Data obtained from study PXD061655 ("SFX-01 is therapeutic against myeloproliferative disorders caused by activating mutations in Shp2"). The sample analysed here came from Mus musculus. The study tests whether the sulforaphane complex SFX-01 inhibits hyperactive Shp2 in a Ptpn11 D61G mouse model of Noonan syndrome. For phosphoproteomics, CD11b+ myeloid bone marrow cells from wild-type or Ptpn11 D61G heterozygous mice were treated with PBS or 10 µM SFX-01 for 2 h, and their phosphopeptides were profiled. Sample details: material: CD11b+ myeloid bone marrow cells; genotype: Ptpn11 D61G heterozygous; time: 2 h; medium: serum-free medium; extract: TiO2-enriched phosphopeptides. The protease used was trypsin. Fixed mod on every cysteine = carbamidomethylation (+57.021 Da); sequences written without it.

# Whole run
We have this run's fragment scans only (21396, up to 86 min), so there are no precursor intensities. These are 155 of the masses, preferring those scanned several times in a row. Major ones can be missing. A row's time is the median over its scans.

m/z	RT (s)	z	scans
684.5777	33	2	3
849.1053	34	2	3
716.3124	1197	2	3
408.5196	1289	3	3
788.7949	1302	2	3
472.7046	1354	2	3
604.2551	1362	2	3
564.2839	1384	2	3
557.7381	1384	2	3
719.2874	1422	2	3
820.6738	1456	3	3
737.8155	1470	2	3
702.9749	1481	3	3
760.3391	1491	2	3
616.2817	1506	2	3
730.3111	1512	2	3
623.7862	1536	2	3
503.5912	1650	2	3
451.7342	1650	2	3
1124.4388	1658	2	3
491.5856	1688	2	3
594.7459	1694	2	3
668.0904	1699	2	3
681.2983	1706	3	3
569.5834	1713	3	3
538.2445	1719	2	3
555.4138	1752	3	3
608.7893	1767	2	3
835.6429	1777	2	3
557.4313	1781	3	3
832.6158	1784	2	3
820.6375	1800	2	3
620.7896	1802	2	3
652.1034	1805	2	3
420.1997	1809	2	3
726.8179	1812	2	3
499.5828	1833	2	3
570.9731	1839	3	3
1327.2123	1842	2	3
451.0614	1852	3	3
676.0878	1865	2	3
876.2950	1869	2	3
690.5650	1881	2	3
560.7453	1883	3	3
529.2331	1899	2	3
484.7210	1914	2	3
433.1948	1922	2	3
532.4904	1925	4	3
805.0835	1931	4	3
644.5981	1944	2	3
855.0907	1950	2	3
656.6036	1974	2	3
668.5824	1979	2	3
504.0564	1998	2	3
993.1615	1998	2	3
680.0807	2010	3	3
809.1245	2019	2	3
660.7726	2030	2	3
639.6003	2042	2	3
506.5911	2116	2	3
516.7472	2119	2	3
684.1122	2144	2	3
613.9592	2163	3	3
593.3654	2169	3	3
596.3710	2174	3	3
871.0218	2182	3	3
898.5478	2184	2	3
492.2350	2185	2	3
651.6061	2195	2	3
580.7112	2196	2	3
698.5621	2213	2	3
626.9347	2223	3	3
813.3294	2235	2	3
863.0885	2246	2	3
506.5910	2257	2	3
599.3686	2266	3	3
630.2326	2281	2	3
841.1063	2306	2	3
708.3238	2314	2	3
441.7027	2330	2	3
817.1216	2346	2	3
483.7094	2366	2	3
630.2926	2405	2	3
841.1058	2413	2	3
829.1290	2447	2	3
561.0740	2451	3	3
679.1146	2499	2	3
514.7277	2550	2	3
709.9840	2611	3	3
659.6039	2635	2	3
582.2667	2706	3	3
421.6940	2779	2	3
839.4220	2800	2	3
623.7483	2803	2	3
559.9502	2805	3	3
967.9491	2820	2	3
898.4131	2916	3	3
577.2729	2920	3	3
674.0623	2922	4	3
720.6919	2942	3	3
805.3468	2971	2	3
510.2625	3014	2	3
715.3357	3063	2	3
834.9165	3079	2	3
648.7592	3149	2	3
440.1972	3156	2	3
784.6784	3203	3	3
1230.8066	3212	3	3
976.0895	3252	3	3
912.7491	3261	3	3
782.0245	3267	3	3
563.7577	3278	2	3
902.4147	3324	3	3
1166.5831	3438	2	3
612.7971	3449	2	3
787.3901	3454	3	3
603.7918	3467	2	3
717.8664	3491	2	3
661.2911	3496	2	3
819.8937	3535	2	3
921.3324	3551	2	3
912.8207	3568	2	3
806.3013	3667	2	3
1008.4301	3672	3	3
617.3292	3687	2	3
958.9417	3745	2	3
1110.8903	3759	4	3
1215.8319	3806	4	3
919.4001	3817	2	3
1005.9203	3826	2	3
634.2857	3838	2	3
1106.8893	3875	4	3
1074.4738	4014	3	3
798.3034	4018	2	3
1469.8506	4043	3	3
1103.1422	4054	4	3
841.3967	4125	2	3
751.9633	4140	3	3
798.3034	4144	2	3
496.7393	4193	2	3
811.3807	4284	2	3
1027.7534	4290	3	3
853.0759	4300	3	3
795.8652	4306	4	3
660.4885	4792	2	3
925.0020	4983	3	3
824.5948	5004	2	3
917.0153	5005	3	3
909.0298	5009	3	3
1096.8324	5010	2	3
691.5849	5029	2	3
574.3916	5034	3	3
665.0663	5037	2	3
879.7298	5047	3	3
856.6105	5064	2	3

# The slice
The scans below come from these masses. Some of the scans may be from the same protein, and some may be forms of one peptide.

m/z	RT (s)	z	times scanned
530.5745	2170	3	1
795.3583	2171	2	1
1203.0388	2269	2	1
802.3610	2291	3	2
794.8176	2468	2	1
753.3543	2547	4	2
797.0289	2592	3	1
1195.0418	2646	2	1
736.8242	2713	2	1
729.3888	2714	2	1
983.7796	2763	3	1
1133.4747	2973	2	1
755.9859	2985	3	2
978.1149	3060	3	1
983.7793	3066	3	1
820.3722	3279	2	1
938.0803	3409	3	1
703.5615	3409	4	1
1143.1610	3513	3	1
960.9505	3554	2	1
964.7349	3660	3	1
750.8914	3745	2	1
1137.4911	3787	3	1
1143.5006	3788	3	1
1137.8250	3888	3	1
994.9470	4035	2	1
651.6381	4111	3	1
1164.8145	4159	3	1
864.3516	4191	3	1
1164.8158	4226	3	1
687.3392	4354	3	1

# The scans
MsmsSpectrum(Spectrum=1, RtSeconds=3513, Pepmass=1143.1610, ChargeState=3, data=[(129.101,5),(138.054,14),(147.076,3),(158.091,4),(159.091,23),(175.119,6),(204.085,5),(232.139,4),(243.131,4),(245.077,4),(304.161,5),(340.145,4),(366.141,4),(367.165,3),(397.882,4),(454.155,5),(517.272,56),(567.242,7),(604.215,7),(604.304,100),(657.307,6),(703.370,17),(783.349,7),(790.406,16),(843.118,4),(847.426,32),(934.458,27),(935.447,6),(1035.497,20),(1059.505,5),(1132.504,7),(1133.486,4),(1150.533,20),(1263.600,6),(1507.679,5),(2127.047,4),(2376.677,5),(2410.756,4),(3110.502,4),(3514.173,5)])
What each peak is: {"y1 +R": 175.119, "y2 +G": 232.139, "y5 +PTS": 517.272, "y6 +S": 604.304, "y7 +V": 703.370, "y8 +S": 790.406, "y9 +G": 847.426, "y10 +S": 934.458, "y11 +T": 1035.497, "y12 +D": 1150.533, "y13 +L": 1263.600, "y15 +DE": 1507.679, "y1-17": 158.091, "internal EL": 243.131, "internal DE": 245.077, "immonium W": 159.091}
Top candidate: LLDM(+15.99)S(+79.97)SSQQDLSSWSSADELDTSGSVSPTSGR at M+1
Confidence in the match: very low
Also possible: LLDM(+15.99)SSSQQDLSSWS(+79.97)SADELDTSGSVSPTSGR at M+1, very low; LLDM(+15.99)SS(+79.97)SQQDLSSWSSADELDTSGSVSPTSGR at M+1, very low; LLDM(+15.99)SSS(+79.97)QQDLSSWSSADELDTSGSVSPTSGR at M+1, very low
Localization is not certain.
Source protein: Nesprin-1 (Syne1, A0A1L1STC6), if the peptide is right

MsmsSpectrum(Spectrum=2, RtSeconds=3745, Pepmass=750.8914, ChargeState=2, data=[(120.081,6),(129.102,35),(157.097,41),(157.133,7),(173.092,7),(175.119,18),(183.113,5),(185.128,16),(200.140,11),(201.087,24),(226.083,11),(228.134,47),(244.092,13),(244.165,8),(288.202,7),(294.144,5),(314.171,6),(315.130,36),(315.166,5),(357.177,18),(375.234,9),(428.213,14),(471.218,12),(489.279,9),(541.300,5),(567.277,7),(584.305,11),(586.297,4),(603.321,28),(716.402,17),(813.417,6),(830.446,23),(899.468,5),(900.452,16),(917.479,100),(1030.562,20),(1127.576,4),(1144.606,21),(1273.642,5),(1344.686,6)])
What each peak is: {"y1 +R": 175.119, "y2 +L": 288.202, "y3 +S": 375.234, "y4 +N": 489.279, "y5 +N": 603.321, "y6 +L": 716.402, "y7 +N": 830.446, "y8 +S": 917.479, "y9 +I": 1030.562, "y10 +N": 1144.606, "y11 +E": 1273.642, "y12 +A": 1344.686, "b1 +(+43.01)-L": 157.097, "b2 +A": 228.134, "b3 +E": 357.177, "b4 +N": 471.218, "b5 +I": 584.305, "y5-17": 586.297, "y7-17": 813.417, "y8-18": 899.468, "y8-17": 900.452, "y10-17": 1127.576, "b5-17": 567.277, "a1": 129.102, "a2": 200.140, "internal AE-28": 173.092, "internal AE": 201.087, "internal EN-18": 226.083, "internal EN": 244.092, "internal AEN": 315.130, "internal NIS": 315.166, "internal AENI": 428.213}
Top candidate: (+43.01)-LAENISNLNNSLR
Confidence in the match: high
Source protein: Nesprin-1 (Syne1, A0A1L1STC6)

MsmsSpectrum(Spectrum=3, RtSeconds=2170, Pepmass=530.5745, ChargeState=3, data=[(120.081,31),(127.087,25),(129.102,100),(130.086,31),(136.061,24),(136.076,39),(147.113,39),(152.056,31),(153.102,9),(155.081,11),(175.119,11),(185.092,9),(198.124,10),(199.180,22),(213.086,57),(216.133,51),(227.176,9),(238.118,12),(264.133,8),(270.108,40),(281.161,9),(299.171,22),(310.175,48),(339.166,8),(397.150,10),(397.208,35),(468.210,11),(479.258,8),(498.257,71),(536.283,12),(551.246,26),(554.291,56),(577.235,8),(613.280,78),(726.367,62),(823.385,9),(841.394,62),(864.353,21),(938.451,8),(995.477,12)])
What each peak is: {"y1 +K": 147.113, "y2 +Y": 310.175, "y3 +S": 397.208, "y4 +T": 498.257, "y5 +D": 613.280, "y6 +L": 726.367, "y7 +D": 841.394, "y8 +P": 938.451, "y9 +G": 995.477, "b2 +SK": 216.133, "b3 +T(+79.97)": 397.150, "b8": 864.353, "y1-18": 129.102, "y1-17": 130.086, "y7-18": 823.385, "b2-18": 198.124, "b3-98": 299.171, "b5-18": 577.235, "b6-98": 554.291, "internal GP-28": 127.087, "internal GP": 155.081, "internal PD-28": 185.092, "internal PD": 213.086, "internal GPD": 270.108, "internal PTGPD": 468.210, "immonium Y": 136.076}
Top candidate: SKT(+79.97)PTGPDLDTSYK
Confidence in the match: moderate
Also possible: S(+79.97)KTPTGPDLDTSYK, very low
Localization is not certain.
Source protein: Nesprin-1 (Syne1, A0A1L1STC6)

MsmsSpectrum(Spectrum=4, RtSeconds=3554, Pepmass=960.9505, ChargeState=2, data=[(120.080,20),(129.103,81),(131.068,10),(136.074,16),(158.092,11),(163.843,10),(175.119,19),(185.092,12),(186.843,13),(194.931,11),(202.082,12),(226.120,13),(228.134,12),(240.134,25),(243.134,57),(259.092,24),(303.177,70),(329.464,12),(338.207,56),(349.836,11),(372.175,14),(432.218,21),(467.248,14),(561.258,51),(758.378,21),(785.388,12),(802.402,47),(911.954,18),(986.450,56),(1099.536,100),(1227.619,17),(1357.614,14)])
What each peak is: {"y1 +R": 175.119, "y2 +Q": 303.177, "y3 +E": 432.218, "y4 +E": 561.258, "y6 +QL": 802.402, "b3 +(-17.03)-QLL": 338.207, "b4 +E": 467.248, "y1-17": 158.092, "y6-17": 785.388, "y9-98": 1099.536, "y10-98": 1227.619, "b8-18": 986.450, "precursor-98^2+": 911.954, "internal LE": 243.134, "internal EE": 259.092, "internal LEE": 372.175}
Top candidate: (-17.03)-QLLEEKLS(+79.97)DQLEEQR
Confidence in the match: very high
Source protein: Nesprin-1 (Syne1, A0A1L1STC6)

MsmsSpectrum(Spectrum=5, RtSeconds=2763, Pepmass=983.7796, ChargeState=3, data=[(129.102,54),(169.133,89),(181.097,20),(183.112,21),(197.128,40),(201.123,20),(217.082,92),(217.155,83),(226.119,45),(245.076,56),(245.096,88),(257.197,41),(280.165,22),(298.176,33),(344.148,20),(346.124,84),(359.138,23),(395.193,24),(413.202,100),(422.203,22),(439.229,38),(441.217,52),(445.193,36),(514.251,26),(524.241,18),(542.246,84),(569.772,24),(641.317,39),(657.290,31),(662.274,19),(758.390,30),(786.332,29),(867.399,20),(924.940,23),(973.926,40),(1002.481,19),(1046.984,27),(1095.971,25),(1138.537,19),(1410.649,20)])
What each peak is: {"y2 +VV": 217.155, "y7": 758.390, "y9 +PM(+15.99)": 1002.481, "b2 +KK": 257.197, "b2^2+": 129.102, "b12^2+": 662.274, "b19^2+": 973.926, "b21^2+ +PM(+15.99)": 1095.971, "b11-98": 1138.537, "b11-98^2+": 569.772, "b15-98": 1410.649, "b19-98^2+": 924.940, "b21-98^2+": 1046.984, "internal PVT-18": 280.165, "internal PVT": 298.176, "internal TDE": 346.124, "internal NPM(+15.99)": 359.138, "internal PVTD": 413.202, "internal PQVN": 439.229, "internal PM(+15.99)PV": 441.217, "internal VTDE": 445.193, "internal PVTDE": 542.246, "internal PVTDEV": 641.317, "internal PM(+15.99)PVTD": 657.290}
Top candidate: KKPS(+79.97)EGEEEAASAGGPQVNPM(+15.99)PVTDEVV at M+1
Confidence in the match: high
Also possible: KKPSEGEEEAAS(+79.97)AGGPQVNPM(+15.99)PVTDEVV at M+1, very low
Localization is not certain.
Source protein: Cytochrome b-245 light chain (Cyba, Q61462)

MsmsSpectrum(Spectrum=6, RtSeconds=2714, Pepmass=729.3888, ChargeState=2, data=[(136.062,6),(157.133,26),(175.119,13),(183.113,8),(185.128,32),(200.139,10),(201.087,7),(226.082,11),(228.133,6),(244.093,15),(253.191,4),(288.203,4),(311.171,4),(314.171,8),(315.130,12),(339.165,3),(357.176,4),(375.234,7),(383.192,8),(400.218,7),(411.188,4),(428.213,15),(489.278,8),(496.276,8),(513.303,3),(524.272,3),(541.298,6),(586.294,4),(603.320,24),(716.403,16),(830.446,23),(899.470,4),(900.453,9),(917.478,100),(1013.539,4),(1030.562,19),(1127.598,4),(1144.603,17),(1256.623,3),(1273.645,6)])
Relative to scan 2, the neutral mass is about 43.01 Da lighter. Recurring here: that scan's y4, y5, y6, y7, y8, y9, y10 and y11. Shifted by that mass: scan 2's b2 to 185.128, b3 to 314.171, b4 to 428.213, b5 to 541.298.
What each peak is: {"y1 +R": 175.119, "y2 +L": 288.203, "y3 +S": 375.234, "y4 +N": 489.278, "y5 +N": 603.320, "y6 +L": 716.403, "y7 +N": 830.446, "y8 +S": 917.478, "y9 +I": 1030.562, "y10 +N": 1144.603, "y11 +E": 1273.645, "b2 +LA": 185.128, "b3 +E": 314.171, "b4 +N": 428.213, "b5 +I": 541.298, "y5-17": 586.294, "y8-18": 899.470, "y8-17": 900.453, "y9-17": 1013.539, "y11-17": 1256.623, "b4-17": 411.188, "b5-17": 524.272, "a2": 157.133, "a4": 400.218, "a5": 513.303, "internal NI-28": 200.139, "internal AE": 201.087, "internal EN-18": 226.082, "internal NI": 228.133, "internal EN": 244.093, "internal AEN": 315.130, "internal ENI-18": 339.165, "internal ENI": 357.176}
Top candidate: LAENISNLNNSLR
Confidence in the match: very high
Source protein: Nesprin-1 (Syne1, A0A1L1STC6)

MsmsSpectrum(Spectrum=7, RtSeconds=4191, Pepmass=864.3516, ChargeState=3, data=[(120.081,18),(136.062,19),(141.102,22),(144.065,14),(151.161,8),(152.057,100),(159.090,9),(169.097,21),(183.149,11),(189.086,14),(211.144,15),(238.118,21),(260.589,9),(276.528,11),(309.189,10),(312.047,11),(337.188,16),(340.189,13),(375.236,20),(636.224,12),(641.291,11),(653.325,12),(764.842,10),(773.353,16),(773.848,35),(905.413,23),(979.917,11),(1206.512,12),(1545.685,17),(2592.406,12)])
What each peak is: {"y3 +LSR": 375.236, "y5 +YD": 653.325, "y7 +HD": 905.413, "y9 +WD": 1206.512, "y12 +PLE": 1545.685, "y12^2+": 773.353, "y12-17^2+": 764.842, "internal PLE": 340.189, "internal PLEWD": 641.291, "immonium W": 159.090}
Top candidate: DT(+79.97)PAS(+79.97)VDSIPLEWDHDYDLSR
Confidence in the match: low
Also possible: DT(+79.97)PASVDS(+79.97)IPLEWDHDYDLSR, very low; DTPAS(+79.97)VDS(+79.97)IPLEWDHDYDLSR, very low
Localization is not certain.
Source protein: Nesprin-1 (Syne1, A0A1L1STC6)

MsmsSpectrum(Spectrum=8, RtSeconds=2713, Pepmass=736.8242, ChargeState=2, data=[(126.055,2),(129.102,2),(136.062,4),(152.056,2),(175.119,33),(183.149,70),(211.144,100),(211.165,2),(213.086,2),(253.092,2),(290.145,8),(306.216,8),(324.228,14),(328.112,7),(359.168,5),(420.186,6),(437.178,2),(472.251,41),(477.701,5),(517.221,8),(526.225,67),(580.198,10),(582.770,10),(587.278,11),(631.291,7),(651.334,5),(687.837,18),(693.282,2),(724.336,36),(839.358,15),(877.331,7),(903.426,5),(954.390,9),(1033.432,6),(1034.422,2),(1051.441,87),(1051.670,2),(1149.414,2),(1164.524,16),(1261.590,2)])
What each peak is: {"y1 +R": 175.119, "y2 +D": 290.145, "y9": 1149.414, "b2 +LP": 211.144, "b3 +L": 324.228, "b6 +PDD": 651.334, "b8 +HD": 903.426, "y3-98": 359.168, "y4-98": 472.251, "y5-98": 587.278, "y6-98": 724.336, "y7-98": 839.358, "y7-98^2+": 420.186, "y8-98": 954.390, "y8-98^2+": 477.701, "y9-98": 1051.441, "y9-98^2+": 526.225, "y10-98": 1164.524, "y10-98^2+": 582.770, "y11-98": 1261.590, "y11-98^2+": 631.291, "b3-18": 306.216, "a2": 183.149, "precursor-98^2+": 687.837, "internal PD": 213.086, "internal DH": 253.092, "internal PDD": 328.112, "internal PDDHD": 580.198, "internal PDDHDL": 693.282}
Top candidate: LPLPDDHDLS(+79.97)DR
Confidence in the match: very high
Source protein: Nesprin-1 (Syne1, A0A1L1STC6)

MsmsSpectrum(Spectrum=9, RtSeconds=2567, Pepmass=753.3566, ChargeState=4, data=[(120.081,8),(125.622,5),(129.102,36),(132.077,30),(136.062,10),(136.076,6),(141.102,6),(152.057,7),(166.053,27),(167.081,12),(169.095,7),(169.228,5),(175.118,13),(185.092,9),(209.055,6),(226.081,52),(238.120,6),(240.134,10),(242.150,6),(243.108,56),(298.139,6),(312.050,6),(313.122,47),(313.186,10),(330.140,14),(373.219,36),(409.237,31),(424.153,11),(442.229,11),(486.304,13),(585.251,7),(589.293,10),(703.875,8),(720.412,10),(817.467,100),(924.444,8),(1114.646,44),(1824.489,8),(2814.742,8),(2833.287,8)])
What each peak is: no ion series assigned
Top candidate: no confident match

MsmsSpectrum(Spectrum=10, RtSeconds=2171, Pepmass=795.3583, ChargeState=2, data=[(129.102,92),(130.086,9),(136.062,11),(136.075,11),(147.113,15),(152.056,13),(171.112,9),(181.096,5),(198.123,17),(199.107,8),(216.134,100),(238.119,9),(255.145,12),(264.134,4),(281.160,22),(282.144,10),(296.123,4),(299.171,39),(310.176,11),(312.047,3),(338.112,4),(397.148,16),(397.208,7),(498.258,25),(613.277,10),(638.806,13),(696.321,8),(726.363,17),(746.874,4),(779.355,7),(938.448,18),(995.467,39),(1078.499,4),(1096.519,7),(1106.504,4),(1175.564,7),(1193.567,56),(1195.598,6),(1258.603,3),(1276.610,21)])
What each peak is: {"y1 +K": 147.113, "y2 +Y": 310.176, "y3 +S": 397.208, "y4 +T": 498.258, "y5 +D": 613.277, "y6 +L": 726.363, "y8 +PD": 938.448, "y9 +G": 995.467, "y10 +T": 1096.519, "y11 +P": 1193.567, "b2 +SK": 216.134, "b3 +T(+79.97)": 397.148, "y1-18": 129.102, "y1-17": 130.086, "y10-18": 1078.499, "y11-18": 1175.564, "y12-98": 1276.610, "y12-98^2+": 638.806, "b2-18": 198.123, "b2-17": 199.107, "b3-98": 299.171, "immonium Y": 136.075}
Top candidate: SKT(+79.97)PTGPDLDTSYK
Confidence in the match: very high
Source protein: Nesprin-1 (Syne1, A0A1L1STC6)

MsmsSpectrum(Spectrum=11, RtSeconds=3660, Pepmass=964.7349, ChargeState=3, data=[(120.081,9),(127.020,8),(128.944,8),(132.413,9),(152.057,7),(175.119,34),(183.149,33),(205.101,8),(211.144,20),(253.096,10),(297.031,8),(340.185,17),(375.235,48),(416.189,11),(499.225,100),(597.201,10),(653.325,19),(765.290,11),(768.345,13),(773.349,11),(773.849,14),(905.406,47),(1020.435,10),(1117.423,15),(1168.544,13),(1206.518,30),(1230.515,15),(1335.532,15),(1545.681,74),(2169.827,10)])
What each peak is: {"y1 +R": 175.119, "y3 +LS": 375.235, "y5 +YD": 653.325, "y6 +D": 768.345, "y7 +H": 905.406, "y8 +D": 1020.435, "y9 +W": 1206.518, "y12 +PLE": 1545.681, "y12^2+": 773.349, "b4": 416.189, "b5 +T(+79.97)": 597.201, "b7 +PA": 765.290, "b5-98": 499.225, "internal IP-28": 183.149, "internal IP": 211.144, "internal PLE": 340.185, "y12^2+ 13C": 773.849}
Top candidate: SGRDT(+79.97)PAS(+79.97)VDSIPLEWDHDYDLSR at M+1
Confidence in the match: low
Also possible: SGRDT(+79.97)PASVDS(+79.97)IPLEWDHDYDLSR at M+1, very low
Localization is not certain.
Source protein: Nesprin-1 (Syne1, A0A1L1STC6)

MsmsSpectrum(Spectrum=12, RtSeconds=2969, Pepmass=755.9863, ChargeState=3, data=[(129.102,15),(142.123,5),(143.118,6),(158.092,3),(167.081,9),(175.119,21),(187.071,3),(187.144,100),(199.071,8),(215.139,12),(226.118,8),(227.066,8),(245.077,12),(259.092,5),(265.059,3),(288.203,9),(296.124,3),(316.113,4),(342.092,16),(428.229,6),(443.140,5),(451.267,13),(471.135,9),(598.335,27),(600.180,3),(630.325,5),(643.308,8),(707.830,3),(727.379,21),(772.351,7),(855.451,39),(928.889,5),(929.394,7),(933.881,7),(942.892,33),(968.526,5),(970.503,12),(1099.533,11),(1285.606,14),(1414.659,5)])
What each peak is: {"y1 +R": 175.119, "y2 +L": 288.203, "y3 +Y": 451.267, "y4 +F": 598.335, "y5 +E": 727.379, "y7 +DK": 970.503, "y8 +E": 1099.533, "y10 +GE": 1285.606, "y10^2+": 643.308, "y11 +E": 1414.659, "y11^2+": 707.830, "y12^2+ +E": 772.351, "b2 +TL": 215.139, "y1-17": 158.092, "y15-98^2+": 928.889, "a2": 187.144, "internal EG": 187.071, "internal ED-18": 227.066, "internal ED": 245.077, "internal EE": 259.092, "internal PS(+79.97)": 265.059, "internal EEG": 316.113, "y15-98^2+ 13C": 929.394}
Top candidate: TLPS(+79.97)EDEEGEEDKEFYLR
Confidence in the match: very high
Source protein: Nesprin-1 (Syne1, A0A1L1STC6)

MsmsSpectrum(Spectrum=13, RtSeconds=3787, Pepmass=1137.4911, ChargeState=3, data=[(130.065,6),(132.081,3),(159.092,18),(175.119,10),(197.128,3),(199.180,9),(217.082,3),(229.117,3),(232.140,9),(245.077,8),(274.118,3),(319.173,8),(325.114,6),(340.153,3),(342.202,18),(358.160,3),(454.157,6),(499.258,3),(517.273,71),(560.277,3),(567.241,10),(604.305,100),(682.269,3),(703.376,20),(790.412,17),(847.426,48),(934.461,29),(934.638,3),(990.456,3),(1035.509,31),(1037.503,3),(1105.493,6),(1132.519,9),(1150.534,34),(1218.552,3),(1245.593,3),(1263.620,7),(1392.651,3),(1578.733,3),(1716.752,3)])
What each peak is: {"y1 +R": 175.119, "y2 +G": 232.140, "y3 +S": 319.173, "y5 +PT": 517.273, "y6 +S": 604.305, "y7 +V": 703.376, "y8 +S": 790.412, "y9 +G": 847.426, "y10 +S": 934.461, "y11 +T": 1035.509, "y12 +D": 1150.534, "y13 +L": 1263.620, "y14 +E": 1392.651, "y16 +AD": 1578.733, "b3 +LLD": 342.202, "b5 +MS": 560.277, "b9": 990.456, "b10 +D": 1105.493, "y5-18": 499.258, "y12-18": 1132.519, "y13-18": 1245.593, "a2": 199.180, "internal DT": 217.082, "internal LD": 229.117, "internal DE": 245.077, "internal WS": 274.118, "internal DEL-18": 340.153, "internal DEL": 358.160, "immonium W": 159.092}
Top candidate: LLDMSSSQQDLSS(+79.97)WSSADELDTSGSVSPTSGR
Confidence in the match: very low
Also possible: LLDMSSSQQDLSSWSS(+79.97)ADELDTSGSVSPTSGR, very low; LLDMSSSQQDLS(+79.97)SWSSADELDTSGSVSPTSGR, very low; LLDMSSSQQDLSSWS(+79.97)SADELDTSGSVSPTSGR, very low
Localization is not certain.
Source protein: Nesprin-1 (Syne1, A0A1L1STC6)

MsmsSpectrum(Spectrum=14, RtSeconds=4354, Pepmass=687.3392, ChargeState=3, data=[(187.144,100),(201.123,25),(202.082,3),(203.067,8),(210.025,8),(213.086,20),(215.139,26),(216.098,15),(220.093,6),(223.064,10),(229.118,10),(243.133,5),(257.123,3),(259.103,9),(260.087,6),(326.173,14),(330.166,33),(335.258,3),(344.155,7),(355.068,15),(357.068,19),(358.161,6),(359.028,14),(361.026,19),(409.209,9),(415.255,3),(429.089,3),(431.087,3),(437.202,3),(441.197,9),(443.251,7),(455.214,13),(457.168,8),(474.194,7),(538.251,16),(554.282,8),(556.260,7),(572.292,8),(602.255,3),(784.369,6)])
What each peak is: {"y2 +NS": 220.093, "b2 +TI": 215.139, "b3 +D": 330.166, "b4 +I": 443.251, "b5 +E": 572.292, "b7 +PD": 784.369, "y2-18": 202.082, "y2-17": 203.067, "y3-18": 259.103, "y3-17": 260.087, "y5-18": 474.194, "y6-18": 602.255, "b5-18": 554.282, "a2": 187.144, "a4": 415.255, "internal LS": 201.123, "internal PD": 213.086, "internal SQ": 216.098, "internal ID": 229.118, "internal IE": 243.133, "internal QQ": 257.123, "internal PDI": 326.173, "internal SQQ": 344.155, "internal DIE": 358.161, "internal DIEP": 455.214, "internal PDIET": 556.260}
Top candidate: TIDIEPDIETLLSQQSGNS
Confidence in the match: high
Source protein: Glutathione peroxidase 1 (Gpx1, P11352)

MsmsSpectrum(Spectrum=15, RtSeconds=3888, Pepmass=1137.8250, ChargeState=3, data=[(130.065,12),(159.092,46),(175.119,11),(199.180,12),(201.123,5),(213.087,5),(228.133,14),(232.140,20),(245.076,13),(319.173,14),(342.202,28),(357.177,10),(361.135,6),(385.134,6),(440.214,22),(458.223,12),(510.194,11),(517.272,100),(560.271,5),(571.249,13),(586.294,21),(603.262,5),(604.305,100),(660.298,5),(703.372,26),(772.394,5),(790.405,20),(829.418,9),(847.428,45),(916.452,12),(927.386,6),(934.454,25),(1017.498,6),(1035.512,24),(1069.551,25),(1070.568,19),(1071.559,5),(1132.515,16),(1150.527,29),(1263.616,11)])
What each peak is: {"y1 +R": 175.119, "y2 +G": 232.140, "y3 +S": 319.173, "y5 +PT": 517.272, "y6 +S": 604.305, "y7 +V": 703.372, "y8 +S": 790.405, "y9 +G": 847.428, "y10 +S": 934.454, "y11 +T": 1035.512, "y12 +D": 1150.527, "y13 +L": 1263.616, "b3 +LLD": 342.202, "b5 +MS": 560.271, "y6-18": 586.294, "y8-18": 772.394, "y9-18": 829.418, "y10-18": 916.452, "y11-18": 1017.498, "y12-18": 1132.515, "a2": 199.180, "internal LS": 201.123, "internal DE": 245.076, "internal QDL": 357.177, "internal DTSG": 361.135, "immonium W": 159.092}
Top candidate: LLDMSSSQQDLSSWSS(+79.97)ADELDTSGSVSPTSGR at M+1
Confidence in the match: very low
Also possible: LLDMSSS(+79.97)QQDLSSWSSADELDTSGSVSPTSGR at M+1, very low; LLDMSS(+79.97)SQQDLSSWSSADELDTSGSVSPTSGR at M+1, very low; LLDMSSSQQDLSSWS(+79.97)SADELDTSGSVSPTSGR at M+1, very low
Localization is not certain.
Source protein: Nesprin-1 (Syne1, A0A1L1STC6), if the peptide is right

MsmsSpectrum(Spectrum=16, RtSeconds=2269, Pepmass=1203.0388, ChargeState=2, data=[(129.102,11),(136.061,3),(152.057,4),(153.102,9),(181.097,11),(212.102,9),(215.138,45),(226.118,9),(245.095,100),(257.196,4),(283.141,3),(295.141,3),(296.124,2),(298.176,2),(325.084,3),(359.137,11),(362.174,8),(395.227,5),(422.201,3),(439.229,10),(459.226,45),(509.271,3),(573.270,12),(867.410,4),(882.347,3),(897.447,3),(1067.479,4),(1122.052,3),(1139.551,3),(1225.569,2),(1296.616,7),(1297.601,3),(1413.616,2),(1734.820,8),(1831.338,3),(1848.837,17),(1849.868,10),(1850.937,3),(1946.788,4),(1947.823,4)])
What each peak is: {"y2 +PV": 215.138, "y3 +M(+15.99)": 362.174, "y4 +P": 459.226, "y5 +N": 573.270, "y8 +PQV": 897.447, "b2 +KK": 257.196, "y3-64": 298.176, "y4-64": 395.227, "y5-64": 509.271, "y19-18": 1946.788, "b12-98": 1225.569, "b18-98": 1734.820, "internal GGP": 212.102, "internal GPQ": 283.141, "internal NPM(+15.99)": 359.137, "internal PQVN": 439.229}
Top candidate: KKPSEGEEEAAS(+79.97)AGGPQVNPM(+15.99)PV
Confidence in the match: low
Also possible: KKPS(+79.97)EGEEEAASAGGPQVNPM(+15.99)PV, low
Localization is not certain.
Source protein: Cytochrome b-245 light chain (Cyba, Q61462)

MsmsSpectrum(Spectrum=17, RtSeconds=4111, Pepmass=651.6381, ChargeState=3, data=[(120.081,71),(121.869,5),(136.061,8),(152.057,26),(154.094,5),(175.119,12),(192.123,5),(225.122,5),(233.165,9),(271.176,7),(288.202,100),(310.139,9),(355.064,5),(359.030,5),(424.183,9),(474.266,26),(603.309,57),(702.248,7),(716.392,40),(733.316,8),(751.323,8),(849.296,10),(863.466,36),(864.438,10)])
What each peak is: {"y1 +R": 175.119, "y2 +L": 288.202, "y4 +AD": 474.266, "y5 +E": 603.309, "y6 +I": 716.392, "y7 +F": 863.466, "b7": 849.296, "y2-17": 271.176, "b4-98": 424.183, "b6-18": 702.248, "b7-98": 751.323, "immonium F": 120.081}
Top candidate: NPET(+79.97)PTELQFIEADLR
Confidence in the match: high
Also possible: NPETPT(+79.97)ELQFIEADLR, very low
Localization is not certain.
Source protein: Nesprin-1 (Syne1, A0A1L1STC6)

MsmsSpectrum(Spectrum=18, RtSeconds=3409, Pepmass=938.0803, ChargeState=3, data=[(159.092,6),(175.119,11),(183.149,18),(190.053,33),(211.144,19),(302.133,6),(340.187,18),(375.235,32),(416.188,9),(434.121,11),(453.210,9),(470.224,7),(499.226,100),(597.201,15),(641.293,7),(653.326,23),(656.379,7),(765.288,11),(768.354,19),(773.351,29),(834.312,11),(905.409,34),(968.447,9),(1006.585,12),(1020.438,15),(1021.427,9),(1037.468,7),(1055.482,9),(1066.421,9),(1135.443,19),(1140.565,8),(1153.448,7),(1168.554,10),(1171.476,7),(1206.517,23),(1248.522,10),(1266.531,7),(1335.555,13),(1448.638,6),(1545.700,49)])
What each peak is: {"y1 +R": 175.119, "y3 +LS": 375.235, "y5 +YD": 653.326, "y6 +D": 768.354, "y7 +H": 905.409, "y7^2+": 453.210, "y8 +D": 1020.438, "y9 +W": 1206.517, "y10 +E": 1335.555, "y11 +L": 1448.638, "y12 +P": 1545.700, "y12^2+": 773.351, "b4": 416.188, "b5 +T(+79.97)": 597.201, "b7 +PA": 765.288, "b10 +SVD": 1066.421, "b11 +S": 1153.448, "b12 +I": 1266.531, "b5-98": 499.226, "b8-18": 834.312, "b10-98": 968.447, "b11-98": 1055.482, "b11-18": 1135.443, "b12-98": 1168.554, "b12-18": 1248.522, "internal IP-28": 183.149, "internal IP": 211.144, "internal SVD": 302.133, "internal PLE": 340.187, "internal PASVD": 470.224, "internal PLEWD": 641.293, "immonium W": 159.092}
Top candidate: SGRDT(+79.97)PASVDSIPLEWDHDYDLSR at M+1
Confidence in the match: very high
Source protein: Nesprin-1 (Syne1, A0A1L1STC6)

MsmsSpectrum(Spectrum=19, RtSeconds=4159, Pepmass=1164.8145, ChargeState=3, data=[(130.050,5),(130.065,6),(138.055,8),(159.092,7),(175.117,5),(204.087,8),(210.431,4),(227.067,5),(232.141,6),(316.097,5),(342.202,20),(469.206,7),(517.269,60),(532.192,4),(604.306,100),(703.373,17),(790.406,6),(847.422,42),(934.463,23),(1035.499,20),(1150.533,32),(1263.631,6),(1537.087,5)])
What each peak is: no ion series assigned
Top candidate: not identified

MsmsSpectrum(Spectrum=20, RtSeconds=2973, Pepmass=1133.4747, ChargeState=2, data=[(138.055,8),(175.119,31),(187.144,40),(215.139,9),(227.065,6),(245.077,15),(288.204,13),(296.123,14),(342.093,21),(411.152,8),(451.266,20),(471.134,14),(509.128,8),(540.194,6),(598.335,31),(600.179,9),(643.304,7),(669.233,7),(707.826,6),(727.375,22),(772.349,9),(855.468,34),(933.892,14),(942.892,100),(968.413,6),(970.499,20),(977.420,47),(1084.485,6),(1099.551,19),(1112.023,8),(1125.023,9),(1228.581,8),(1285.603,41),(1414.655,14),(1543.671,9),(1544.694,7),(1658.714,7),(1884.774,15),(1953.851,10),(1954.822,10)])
The same neutral mass as scan 12, in a different charge state and at about the same time. Shared peaks include scan 12's y5, y7, y8, y10, y10^2+, y11, y11^2+ and y12^2+.
What each peak is: {"y1 +R": 175.119, "y2 +L": 288.204, "y3 +Y": 451.266, "y4 +F": 598.335, "y5 +E": 727.375, "y6 +K": 855.468, "y7 +D": 970.499, "y8 +E": 1099.551, "y9 +E": 1228.581, "y10 +G": 1285.603, "y10^2+": 643.304, "y11 +E": 1414.655, "y11^2+": 707.826, "y12 +E": 1543.671, "y12^2+": 772.349, "y13 +D": 1658.714, "b2 +TL": 215.139, "y16-98": 1953.851, "y16-98^2+": 977.420, "a2": 187.144, "precursor-98^2+": 1084.485, "internal ED-18": 227.065, "internal ED": 245.077, "internal PS(+79.97)ED": 509.128}
Top candidate: TLPS(+79.97)EDEEGEEDKEFYLR
Confidence in the match: very high
Source protein: Nesprin-1 (Syne1, A0A1L1STC6)

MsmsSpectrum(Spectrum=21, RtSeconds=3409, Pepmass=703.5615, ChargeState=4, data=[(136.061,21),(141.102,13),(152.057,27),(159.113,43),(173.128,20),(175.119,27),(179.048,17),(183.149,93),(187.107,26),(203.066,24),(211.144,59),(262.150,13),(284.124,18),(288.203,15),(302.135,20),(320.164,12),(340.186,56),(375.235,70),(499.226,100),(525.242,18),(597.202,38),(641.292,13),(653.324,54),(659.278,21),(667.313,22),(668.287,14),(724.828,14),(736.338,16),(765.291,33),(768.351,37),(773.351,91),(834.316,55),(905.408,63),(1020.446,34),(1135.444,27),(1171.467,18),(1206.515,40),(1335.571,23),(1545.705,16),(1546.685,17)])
What each peak is: {"y1 +R": 175.119, "y2 +S": 262.150, "y3 +L": 375.235, "y5 +YD": 653.324, "y6 +D": 768.351, "y7 +H": 905.408, "y8 +D": 1020.446, "y9 +W": 1206.515, "y10 +E": 1335.571, "y10^2+": 668.287, "y11^2+ +L": 724.828, "y12 +P": 1545.705, "y12^2+": 773.351, "b5": 597.202, "b7 +PA": 765.291, "y10-18^2+": 659.278, "b5-98": 499.226, "b7-98": 667.313, "b8-18": 834.316, "b11-18": 1135.444, "internal SV-28": 159.113, "internal IP-28": 183.149, "internal SV": 187.107, "internal DS": 203.066, "internal IP": 211.144, "internal SVD-18": 284.124, "internal SVD": 302.135, "internal PLE": 340.186, "internal PLEWD": 641.292}
Top candidate: SGRDT(+79.97)PASVDSIPLEWDHDYDLSR
Confidence in the match: high
Also possible: S(+79.97)GRDTPASVDSIPLEWDHDYDLSR, very low
Localization is not certain.
Source protein: Nesprin-1 (Syne1, A0A1L1STC6)

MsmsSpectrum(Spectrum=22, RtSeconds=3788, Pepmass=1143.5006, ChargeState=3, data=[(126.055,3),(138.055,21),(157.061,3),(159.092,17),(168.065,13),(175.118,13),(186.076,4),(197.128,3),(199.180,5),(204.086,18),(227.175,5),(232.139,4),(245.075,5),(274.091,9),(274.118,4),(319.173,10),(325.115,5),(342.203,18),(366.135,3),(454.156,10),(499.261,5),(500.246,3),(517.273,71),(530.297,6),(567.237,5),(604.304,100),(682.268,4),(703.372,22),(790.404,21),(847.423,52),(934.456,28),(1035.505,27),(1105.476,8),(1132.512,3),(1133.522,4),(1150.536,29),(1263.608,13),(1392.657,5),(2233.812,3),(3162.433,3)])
What each peak is: {"y1 +R": 175.118, "y2 +G": 232.139, "y3 +S": 319.173, "y5 +PT": 517.273, "y6 +S": 604.304, "y7 +V": 703.372, "y8 +S": 790.404, "y9 +G": 847.423, "y10 +S": 934.456, "y11 +T": 1035.505, "y12 +D": 1150.536, "y13 +L": 1263.608, "y14 +E": 1392.657, "b2 +LL": 227.175, "b3 +D": 342.203, "y5-18": 499.261, "y5-17": 500.246, "y12-18": 1132.512, "a2": 199.180, "internal DE": 245.075, "internal SW": 274.118, "immonium W": 159.092, "y12-18 13C": 1133.522}
Top candidate: LLDM(+15.99)SSSQQDLSSWSS(+79.97)ADELDTSGSVSPTSGR at M+2
Confidence in the match: very low
Also possible: LLDM(+15.99)SS(+79.97)SQQDLSSWSSADELDTSGSVSPTSGR at M+2, very low; LLDM(+15.99)SSS(+79.97)QQDLSSWSSADELDTSGSVSPTSGR at M+2, very low; LLDM(+15.99)SSSQQDLSSWS(+79.97)SADELDTSGSVSPTSGR at M+2, very low
Localization is not certain.
Source protein: Nesprin-1 (Syne1, A0A1L1STC6), if the peptide is right

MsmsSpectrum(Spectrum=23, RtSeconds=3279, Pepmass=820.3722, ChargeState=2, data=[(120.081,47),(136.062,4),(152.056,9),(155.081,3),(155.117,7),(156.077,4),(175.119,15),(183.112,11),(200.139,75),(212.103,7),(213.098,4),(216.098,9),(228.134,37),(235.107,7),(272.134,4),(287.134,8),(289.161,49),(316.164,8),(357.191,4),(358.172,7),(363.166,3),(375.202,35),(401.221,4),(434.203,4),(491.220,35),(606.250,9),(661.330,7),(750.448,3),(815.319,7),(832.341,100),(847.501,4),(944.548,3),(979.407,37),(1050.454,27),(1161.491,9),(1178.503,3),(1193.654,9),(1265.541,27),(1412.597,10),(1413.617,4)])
What each peak is: {"y1 +R": 175.119, "y2 +N": 289.161, "y4 +SD": 491.220, "y5 +D": 606.250, "y7 +PE": 832.341, "y8 +F": 979.407, "y9 +A": 1050.454, "y10 +Q": 1178.503, "y11 +S": 1265.541, "y12 +F": 1412.597, "b2 +NL": 228.134, "b3 +F": 375.202, "b6 +SQA": 661.330, "y2-17": 272.134, "y7-17": 815.319, "y10-17": 1161.491, "b3-18": 357.191, "b3-17": 358.172, "a2": 200.139, "internal SQ": 216.098, "internal FS": 235.107, "internal SQA": 287.134, "internal AFP": 316.164, "internal FSQ": 363.166, "internal FSQA": 434.203, "immonium F": 120.081}
Top candidate: NLFSQAFPEDSDNR
Confidence in the match: very high
Source protein: Nesprin-1 (Syne1, A0A1L1STC6)

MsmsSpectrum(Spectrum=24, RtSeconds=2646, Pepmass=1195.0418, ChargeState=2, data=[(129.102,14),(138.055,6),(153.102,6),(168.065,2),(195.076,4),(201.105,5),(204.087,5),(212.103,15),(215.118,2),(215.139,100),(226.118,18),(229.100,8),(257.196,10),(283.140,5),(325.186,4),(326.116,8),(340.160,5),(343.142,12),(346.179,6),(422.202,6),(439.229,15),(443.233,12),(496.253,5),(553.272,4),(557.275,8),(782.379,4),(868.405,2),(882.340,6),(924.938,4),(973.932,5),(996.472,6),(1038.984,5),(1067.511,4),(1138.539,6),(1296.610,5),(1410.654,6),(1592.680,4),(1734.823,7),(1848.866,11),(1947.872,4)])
What each peak is: {"y2 +PV": 215.139, "y3 +M": 346.179, "y4 +P": 443.233, "y5 +N": 557.275, "b2 +KK": 257.196, "b19^2+": 973.932, "b9-98": 996.472, "b10-98": 1067.511, "b11-98": 1138.539, "b13-98": 1296.610, "b15-98": 1410.654, "b18-98": 1734.823, "b19-98": 1848.866, "b19-98^2+": 924.938, "b21-98^2+": 1038.984, "internal PM-28": 201.105, "internal NP": 212.103, "internal PQ": 226.118, "internal PM": 229.100, "internal GPQ": 283.140, "internal PQV": 325.186, "internal GGPQ": 340.160, "internal NPM": 343.142, "internal PQVN": 439.229}
Top candidate: KKPS(+79.97)EGEEEAASAGGPQVNPMPV
Confidence in the match: high
Also possible: KKPSEGEEEAAS(+79.97)AGGPQVNPMPV, very low
Localization is not certain.
Source protein: Cytochrome b-245 light chain (Cyba, Q61462)

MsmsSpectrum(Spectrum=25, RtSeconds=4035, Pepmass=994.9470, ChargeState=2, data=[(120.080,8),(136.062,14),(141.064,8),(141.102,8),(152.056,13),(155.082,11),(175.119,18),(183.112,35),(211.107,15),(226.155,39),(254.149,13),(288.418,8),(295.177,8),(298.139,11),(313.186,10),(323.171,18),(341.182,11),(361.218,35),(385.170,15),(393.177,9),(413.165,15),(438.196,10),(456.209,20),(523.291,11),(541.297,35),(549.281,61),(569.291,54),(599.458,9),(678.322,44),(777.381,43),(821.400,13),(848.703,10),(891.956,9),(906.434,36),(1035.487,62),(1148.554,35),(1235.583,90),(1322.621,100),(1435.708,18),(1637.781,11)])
What each peak is: {"y1 +R": 175.119, "y3 +SV": 361.218, "y5 +GM": 549.281, "y6 +E": 678.322, "y7 +V": 777.381, "y8 +E": 906.434, "y9 +E": 1035.487, "y10 +L": 1148.554, "y11 +S": 1235.583, "y12 +S": 1322.621, "y13 +L": 1435.708, "y15 +SD": 1637.781, "b2-98": 141.064, "b3-98": 254.149, "b4-98": 341.182, "b5-98": 456.209, "b6-98": 569.291}
Top candidate: AS(+79.97)LSDLSSLEEVEGMSVR
Confidence in the match: moderate
Also possible: ASLS(+79.97)DLSSLEEVEGMSVR, very low
Localization is not certain.
Source protein: E3 ubiquitin-protein ligase RNF34 (Rnf34, Q99KR6)

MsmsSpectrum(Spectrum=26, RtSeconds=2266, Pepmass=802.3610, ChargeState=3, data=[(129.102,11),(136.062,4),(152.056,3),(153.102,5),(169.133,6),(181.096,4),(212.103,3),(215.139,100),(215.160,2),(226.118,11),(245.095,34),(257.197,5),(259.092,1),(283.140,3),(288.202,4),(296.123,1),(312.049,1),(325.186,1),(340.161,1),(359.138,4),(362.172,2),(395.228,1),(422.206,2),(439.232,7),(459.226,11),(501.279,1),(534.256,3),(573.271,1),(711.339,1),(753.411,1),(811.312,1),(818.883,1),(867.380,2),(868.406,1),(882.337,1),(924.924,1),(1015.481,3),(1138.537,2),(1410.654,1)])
Against scan 24, the neutral mass is about 15.99 Da heavier. Recurring here: that scan's b2 and y2. Moved by the same mass: scan 24's y3 to 362.172, y4 to 459.226, y5 to 573.271.
What each peak is: {"y2 +PV": 215.139, "y3 +M(+15.99)": 362.172, "y4 +P": 459.226, "y5 +N": 573.271, "b2 +KK": 257.197, "b2^2+": 129.102, "b17^2+": 867.380, "y4-64": 395.228, "b10-98^2+": 534.256, "b11-98": 1138.537, "b15-98": 1410.654, "internal NP": 212.103, "internal PQ": 226.118, "internal PM(+15.99)": 245.095, "internal EE": 259.092, "internal GPQ": 283.140, "internal PQV": 325.186, "internal GGPQ": 340.161, "internal NPM(+15.99)": 359.138, "internal PQVN": 439.232}
Top candidate: KKPS(+79.97)EGEEEAASAGGPQVNPM(+15.99)PV
Confidence in the match: moderate
Also possible: KKPSEGEEEAAS(+79.97)AGGPQVNPM(+15.99)PV, very low
Localization is not certain.
Source protein: Cytochrome b-245 light chain (Cyba, Q61462)

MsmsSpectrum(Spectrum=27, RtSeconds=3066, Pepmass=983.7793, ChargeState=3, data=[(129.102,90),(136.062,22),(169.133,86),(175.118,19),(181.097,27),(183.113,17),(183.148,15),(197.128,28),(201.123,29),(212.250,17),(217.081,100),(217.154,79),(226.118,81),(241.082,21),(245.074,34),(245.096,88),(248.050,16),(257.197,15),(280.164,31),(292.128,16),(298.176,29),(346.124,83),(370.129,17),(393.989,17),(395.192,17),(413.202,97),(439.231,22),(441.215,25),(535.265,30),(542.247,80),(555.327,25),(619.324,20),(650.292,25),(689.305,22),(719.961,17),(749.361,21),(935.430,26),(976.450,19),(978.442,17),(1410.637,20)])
What each peak is: no ion series assigned
Top candidate: not identified

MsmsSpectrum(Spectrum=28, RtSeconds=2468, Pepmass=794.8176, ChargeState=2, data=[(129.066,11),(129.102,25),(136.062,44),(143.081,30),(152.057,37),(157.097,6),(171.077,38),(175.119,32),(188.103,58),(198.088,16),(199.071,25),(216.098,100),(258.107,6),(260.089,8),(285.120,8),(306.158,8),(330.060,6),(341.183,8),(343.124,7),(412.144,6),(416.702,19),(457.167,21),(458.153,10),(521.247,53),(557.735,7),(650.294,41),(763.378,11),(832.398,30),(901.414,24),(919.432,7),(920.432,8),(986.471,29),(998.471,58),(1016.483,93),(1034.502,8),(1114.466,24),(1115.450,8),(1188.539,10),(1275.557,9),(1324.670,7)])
What each peak is: {"y1 +R": 175.119, "y2 +M": 306.158, "y4 +SQ": 521.247, "y5 +E": 650.294, "y6 +L": 763.378, "y9 +PSS(+79.97)": 1114.466, "y9^2+": 557.735, "b2 +NT": 216.098, "y7-98": 832.398, "y7-98^2+": 416.702, "y8-98": 919.432, "y9-98": 1016.483, "y11-98": 1188.539, "y12-98": 1275.557, "b2-18": 198.088, "b2-17": 199.071, "b3-18": 285.120, "b4-17": 343.124, "b5-18": 457.167, "b5-17": 458.153, "a2": 188.103, "internal SGD": 260.089, "y8-98 13C": 920.432}
Top candidate: NTSGDPSS(+79.97)LESQMR
Confidence in the match: high
Source protein: Nesprin-1 (Syne1, A0A1L1STC6)

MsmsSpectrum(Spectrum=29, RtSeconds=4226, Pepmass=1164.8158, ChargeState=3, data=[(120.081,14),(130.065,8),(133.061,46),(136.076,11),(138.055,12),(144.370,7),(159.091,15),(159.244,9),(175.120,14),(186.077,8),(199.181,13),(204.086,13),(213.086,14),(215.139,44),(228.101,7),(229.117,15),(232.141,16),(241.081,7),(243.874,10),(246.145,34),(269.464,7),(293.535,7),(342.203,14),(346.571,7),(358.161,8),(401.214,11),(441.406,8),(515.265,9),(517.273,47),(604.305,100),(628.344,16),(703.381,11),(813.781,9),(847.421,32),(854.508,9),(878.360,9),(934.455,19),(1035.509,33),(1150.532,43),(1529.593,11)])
What each peak is: {"y1 +R": 175.120, "y2 +G": 232.141, "y5 +PTS": 517.273, "y6 +S": 604.305, "y7 +V": 703.381, "y9 +GS": 847.421, "y10 +S": 934.455, "y11 +T": 1035.509, "y12 +D": 1150.532, "b3 +LLD": 342.203, "a2": 199.181, "internal LD": 229.117, "internal DEL": 358.161, "immonium W": 159.091}
Top candidate: LLDMSS(+79.97)SQQDLSSWSS(+79.97)ADELDTSGSVSPTSGR at M+2
Confidence in the match: very low
Also possible: LLDMS(+79.97)SSQQDLSSWSS(+79.97)ADELDTSGSVSPTSGR at M+2, very low; LLDMSSS(+79.97)QQDLSSWSS(+79.97)ADELDTSGSVSPTSGR at M+2, very low; LLDMSS(+79.97)SQQDLSSWS(+79.97)SADELDTSGSVSPTSGR at M+2, very low
Localization is not certain.
Source protein: Nesprin-1 (Syne1, A0A1L1STC6), if the peptide is right

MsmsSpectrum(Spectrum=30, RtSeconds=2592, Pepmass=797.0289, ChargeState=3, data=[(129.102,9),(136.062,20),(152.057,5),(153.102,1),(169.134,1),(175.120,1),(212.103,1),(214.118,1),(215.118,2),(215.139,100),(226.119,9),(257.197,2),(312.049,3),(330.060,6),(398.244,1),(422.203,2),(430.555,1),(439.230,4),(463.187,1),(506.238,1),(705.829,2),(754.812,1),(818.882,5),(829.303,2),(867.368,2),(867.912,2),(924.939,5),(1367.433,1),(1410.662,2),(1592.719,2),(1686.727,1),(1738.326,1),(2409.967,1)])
What each peak is: {"y2 +PV": 215.139, "b2 +KK": 257.197, "b2^2+": 129.102, "b15^2+": 754.812, "b17^2+ +PQ": 867.368, "b15-98^2+": 705.829, "b18-98^2+": 867.912, "b19-98^2+": 924.939, "internal NP": 212.103, "internal VN": 214.118, "internal PQ": 226.119, "internal PQVN": 439.230}
Top candidate: KKPSEGEEEAAS(+79.97)AGGPQVNPMPV
Confidence in the match: low
Also possible: KKPS(+79.97)EGEEEAASAGGPQVNPMPV, very low
Localization is not certain.
Source protein: Cytochrome b-245 light chain (Cyba, Q61462)

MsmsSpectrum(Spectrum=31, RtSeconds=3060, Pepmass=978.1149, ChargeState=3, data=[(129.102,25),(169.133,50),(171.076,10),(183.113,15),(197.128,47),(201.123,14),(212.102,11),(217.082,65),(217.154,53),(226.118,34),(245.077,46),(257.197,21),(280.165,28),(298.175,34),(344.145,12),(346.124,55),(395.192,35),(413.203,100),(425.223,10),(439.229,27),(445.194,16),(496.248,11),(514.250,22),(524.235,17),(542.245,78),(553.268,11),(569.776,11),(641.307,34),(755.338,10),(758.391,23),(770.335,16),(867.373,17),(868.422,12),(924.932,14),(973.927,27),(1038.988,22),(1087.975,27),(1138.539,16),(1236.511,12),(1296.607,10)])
Compared with scan 24, this peptide measures about 543.25 Da heavier. Recurring here: scan 24's b2 and b19^2+. Moved by the same mass: scan 24's y2 to 758.391 (y7 here).
What each peak is: {"y2 +VV": 217.154, "y7": 758.391, "b2 +KK": 257.197, "b2^2+": 129.102, "b11": 1236.511, "b17^2+": 867.373, "b19^2+ +VN": 973.927, "b21^2+ +PM": 1087.975, "b11-98": 1138.539, "b11-98^2+": 569.776, "b13-98": 1296.607, "b19-98^2+": 924.932, "b21-98^2+": 1038.988, "internal GGP": 212.102, "internal PVT-18": 280.165, "internal PVT": 298.175, "internal DEV": 344.145, "internal TDE": 346.124, "internal PVTD": 413.203, "internal PMPV": 425.223, "internal PQVN": 439.229, "internal VTDE": 445.194, "internal PVTDE": 542.245}
Top candidate: KKPS(+79.97)EGEEEAASAGGPQVNPMPVTDEVV
Confidence in the match: high
Source protein: Cytochrome b-245 light chain (Cyba, Q61462)

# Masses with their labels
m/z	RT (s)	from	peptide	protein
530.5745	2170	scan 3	SKT(+79.97)PTGPDLDTSYK (site uncertain)	Syne1
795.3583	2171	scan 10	SKT(+79.97)PTGPDLDTSYK	Syne1
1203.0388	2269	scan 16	KKPSEGEEEAAS(+79.97)AGGPQVNPM(+15.99)PV (site uncertain)	Cyba
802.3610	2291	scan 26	KKPS(+79.97)EGEEEAASAGGPQVNPM(+15.99)PV (site uncertain)	Cyba
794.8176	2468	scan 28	NTSGDPSS(+79.97)LESQMR	Syne1
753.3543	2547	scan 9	unassigned	-
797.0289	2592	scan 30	KKPSEGEEEAAS(+79.97)AGGPQVNPMPV (site uncertain)	Cyba
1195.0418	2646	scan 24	KKPS(+79.97)EGEEEAASAGGPQVNPMPV (site uncertain)	Cyba
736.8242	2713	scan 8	LPLPDDHDLS(+79.97)DR	Syne1
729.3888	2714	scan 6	LAENISNLNNSLR	Syne1
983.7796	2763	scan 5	KKPS(+79.97)EGEEEAASAGGPQVNPM(+15.99)PVTDEVV at M+1 (site uncertain)	Cyba
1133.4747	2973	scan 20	TLPS(+79.97)EDEEGEEDKEFYLR	Syne1
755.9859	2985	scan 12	TLPS(+79.97)EDEEGEEDKEFYLR	Syne1
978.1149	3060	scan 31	KKPS(+79.97)EGEEEAASAGGPQVNPMPVTDEVV	Cyba
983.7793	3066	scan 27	unassigned	-
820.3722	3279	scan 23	NLFSQAFPEDSDNR	Syne1
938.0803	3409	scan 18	SGRDT(+79.97)PASVDSIPLEWDHDYDLSR at M+1	Syne1
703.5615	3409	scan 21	SGRDT(+79.97)PASVDSIPLEWDHDYDLSR (site uncertain)	Syne1
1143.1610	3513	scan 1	LLDM(+15.99)S(+79.97)SSQQDLSSWSSADELDTSGSVSPTSGR at M+1 (only a guess)	Syne1, if the peptide is right
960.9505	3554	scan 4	(-17.03)-QLLEEKLS(+79.97)DQLEEQR	Syne1
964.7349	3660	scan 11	SGRDT(+79.97)PAS(+79.97)VDSIPLEWDHDYDLSR at M+1 (site uncertain)	Syne1
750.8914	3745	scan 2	(+43.01)-LAENISNLNNSLR	Syne1
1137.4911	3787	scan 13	LLDMSSSQQDLSS(+79.97)WSSADELDTSGSVSPTSGR (site uncertain)	Syne1
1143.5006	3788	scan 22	LLDM(+15.99)SSSQQDLSSWSS(+79.97)ADELDTSGSVSPTSGR at M+2 (only a guess)	Syne1, if the peptide is right
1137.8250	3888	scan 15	LLDMSSSQQDLSSWSS(+79.97)ADELDTSGSVSPTSGR at M+1 (only a guess)	Syne1, if the peptide is right
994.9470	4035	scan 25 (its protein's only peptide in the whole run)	AS(+79.97)LSDLSSLEEVEGMSVR (site uncertain)	Rnf34 (rests on one peptide)
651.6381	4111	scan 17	NPET(+79.97)PTELQFIEADLR (site uncertain)	Syne1
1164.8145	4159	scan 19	unassigned	-
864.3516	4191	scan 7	DT(+79.97)PAS(+79.97)VDSIPLEWDHDYDLSR (site uncertain)	Syne1
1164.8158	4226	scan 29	LLDMSS(+79.97)SQQDLSSWSS(+79.97)ADELDTSGSVSPTSGR at M+2 (only a guess)	Syne1, if the peptide is right
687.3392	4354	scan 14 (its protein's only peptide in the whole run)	TIDIEPDIETLLSQQSGNS	Gpx1 (rests on one peptide)

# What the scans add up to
- Scans 2, 3, 4, 6, 7, 8, 10, 11, 12, 13, 17, 18, 20, 21, 23 and 28: 11 peptides of Nesprin-1 (Syne1, A0A1L1STC6). These scans cover residues 2208-2220, 2255-2270, 6054-6068, 6420-6433, 8195-8206, 8251-8274, 8282-8299, 8326-8339, 8361-8374 and 8661-8692 of its 8799 residues. Scans 1, 15, 22 and 29 may belong here too.
- Scans 5, 16, 24, 26, 30 and 31: 2 peptides of Cytochrome b-245 light chain (Cyba, Q61462). These scans cover residues 165-192 of its 192 residues.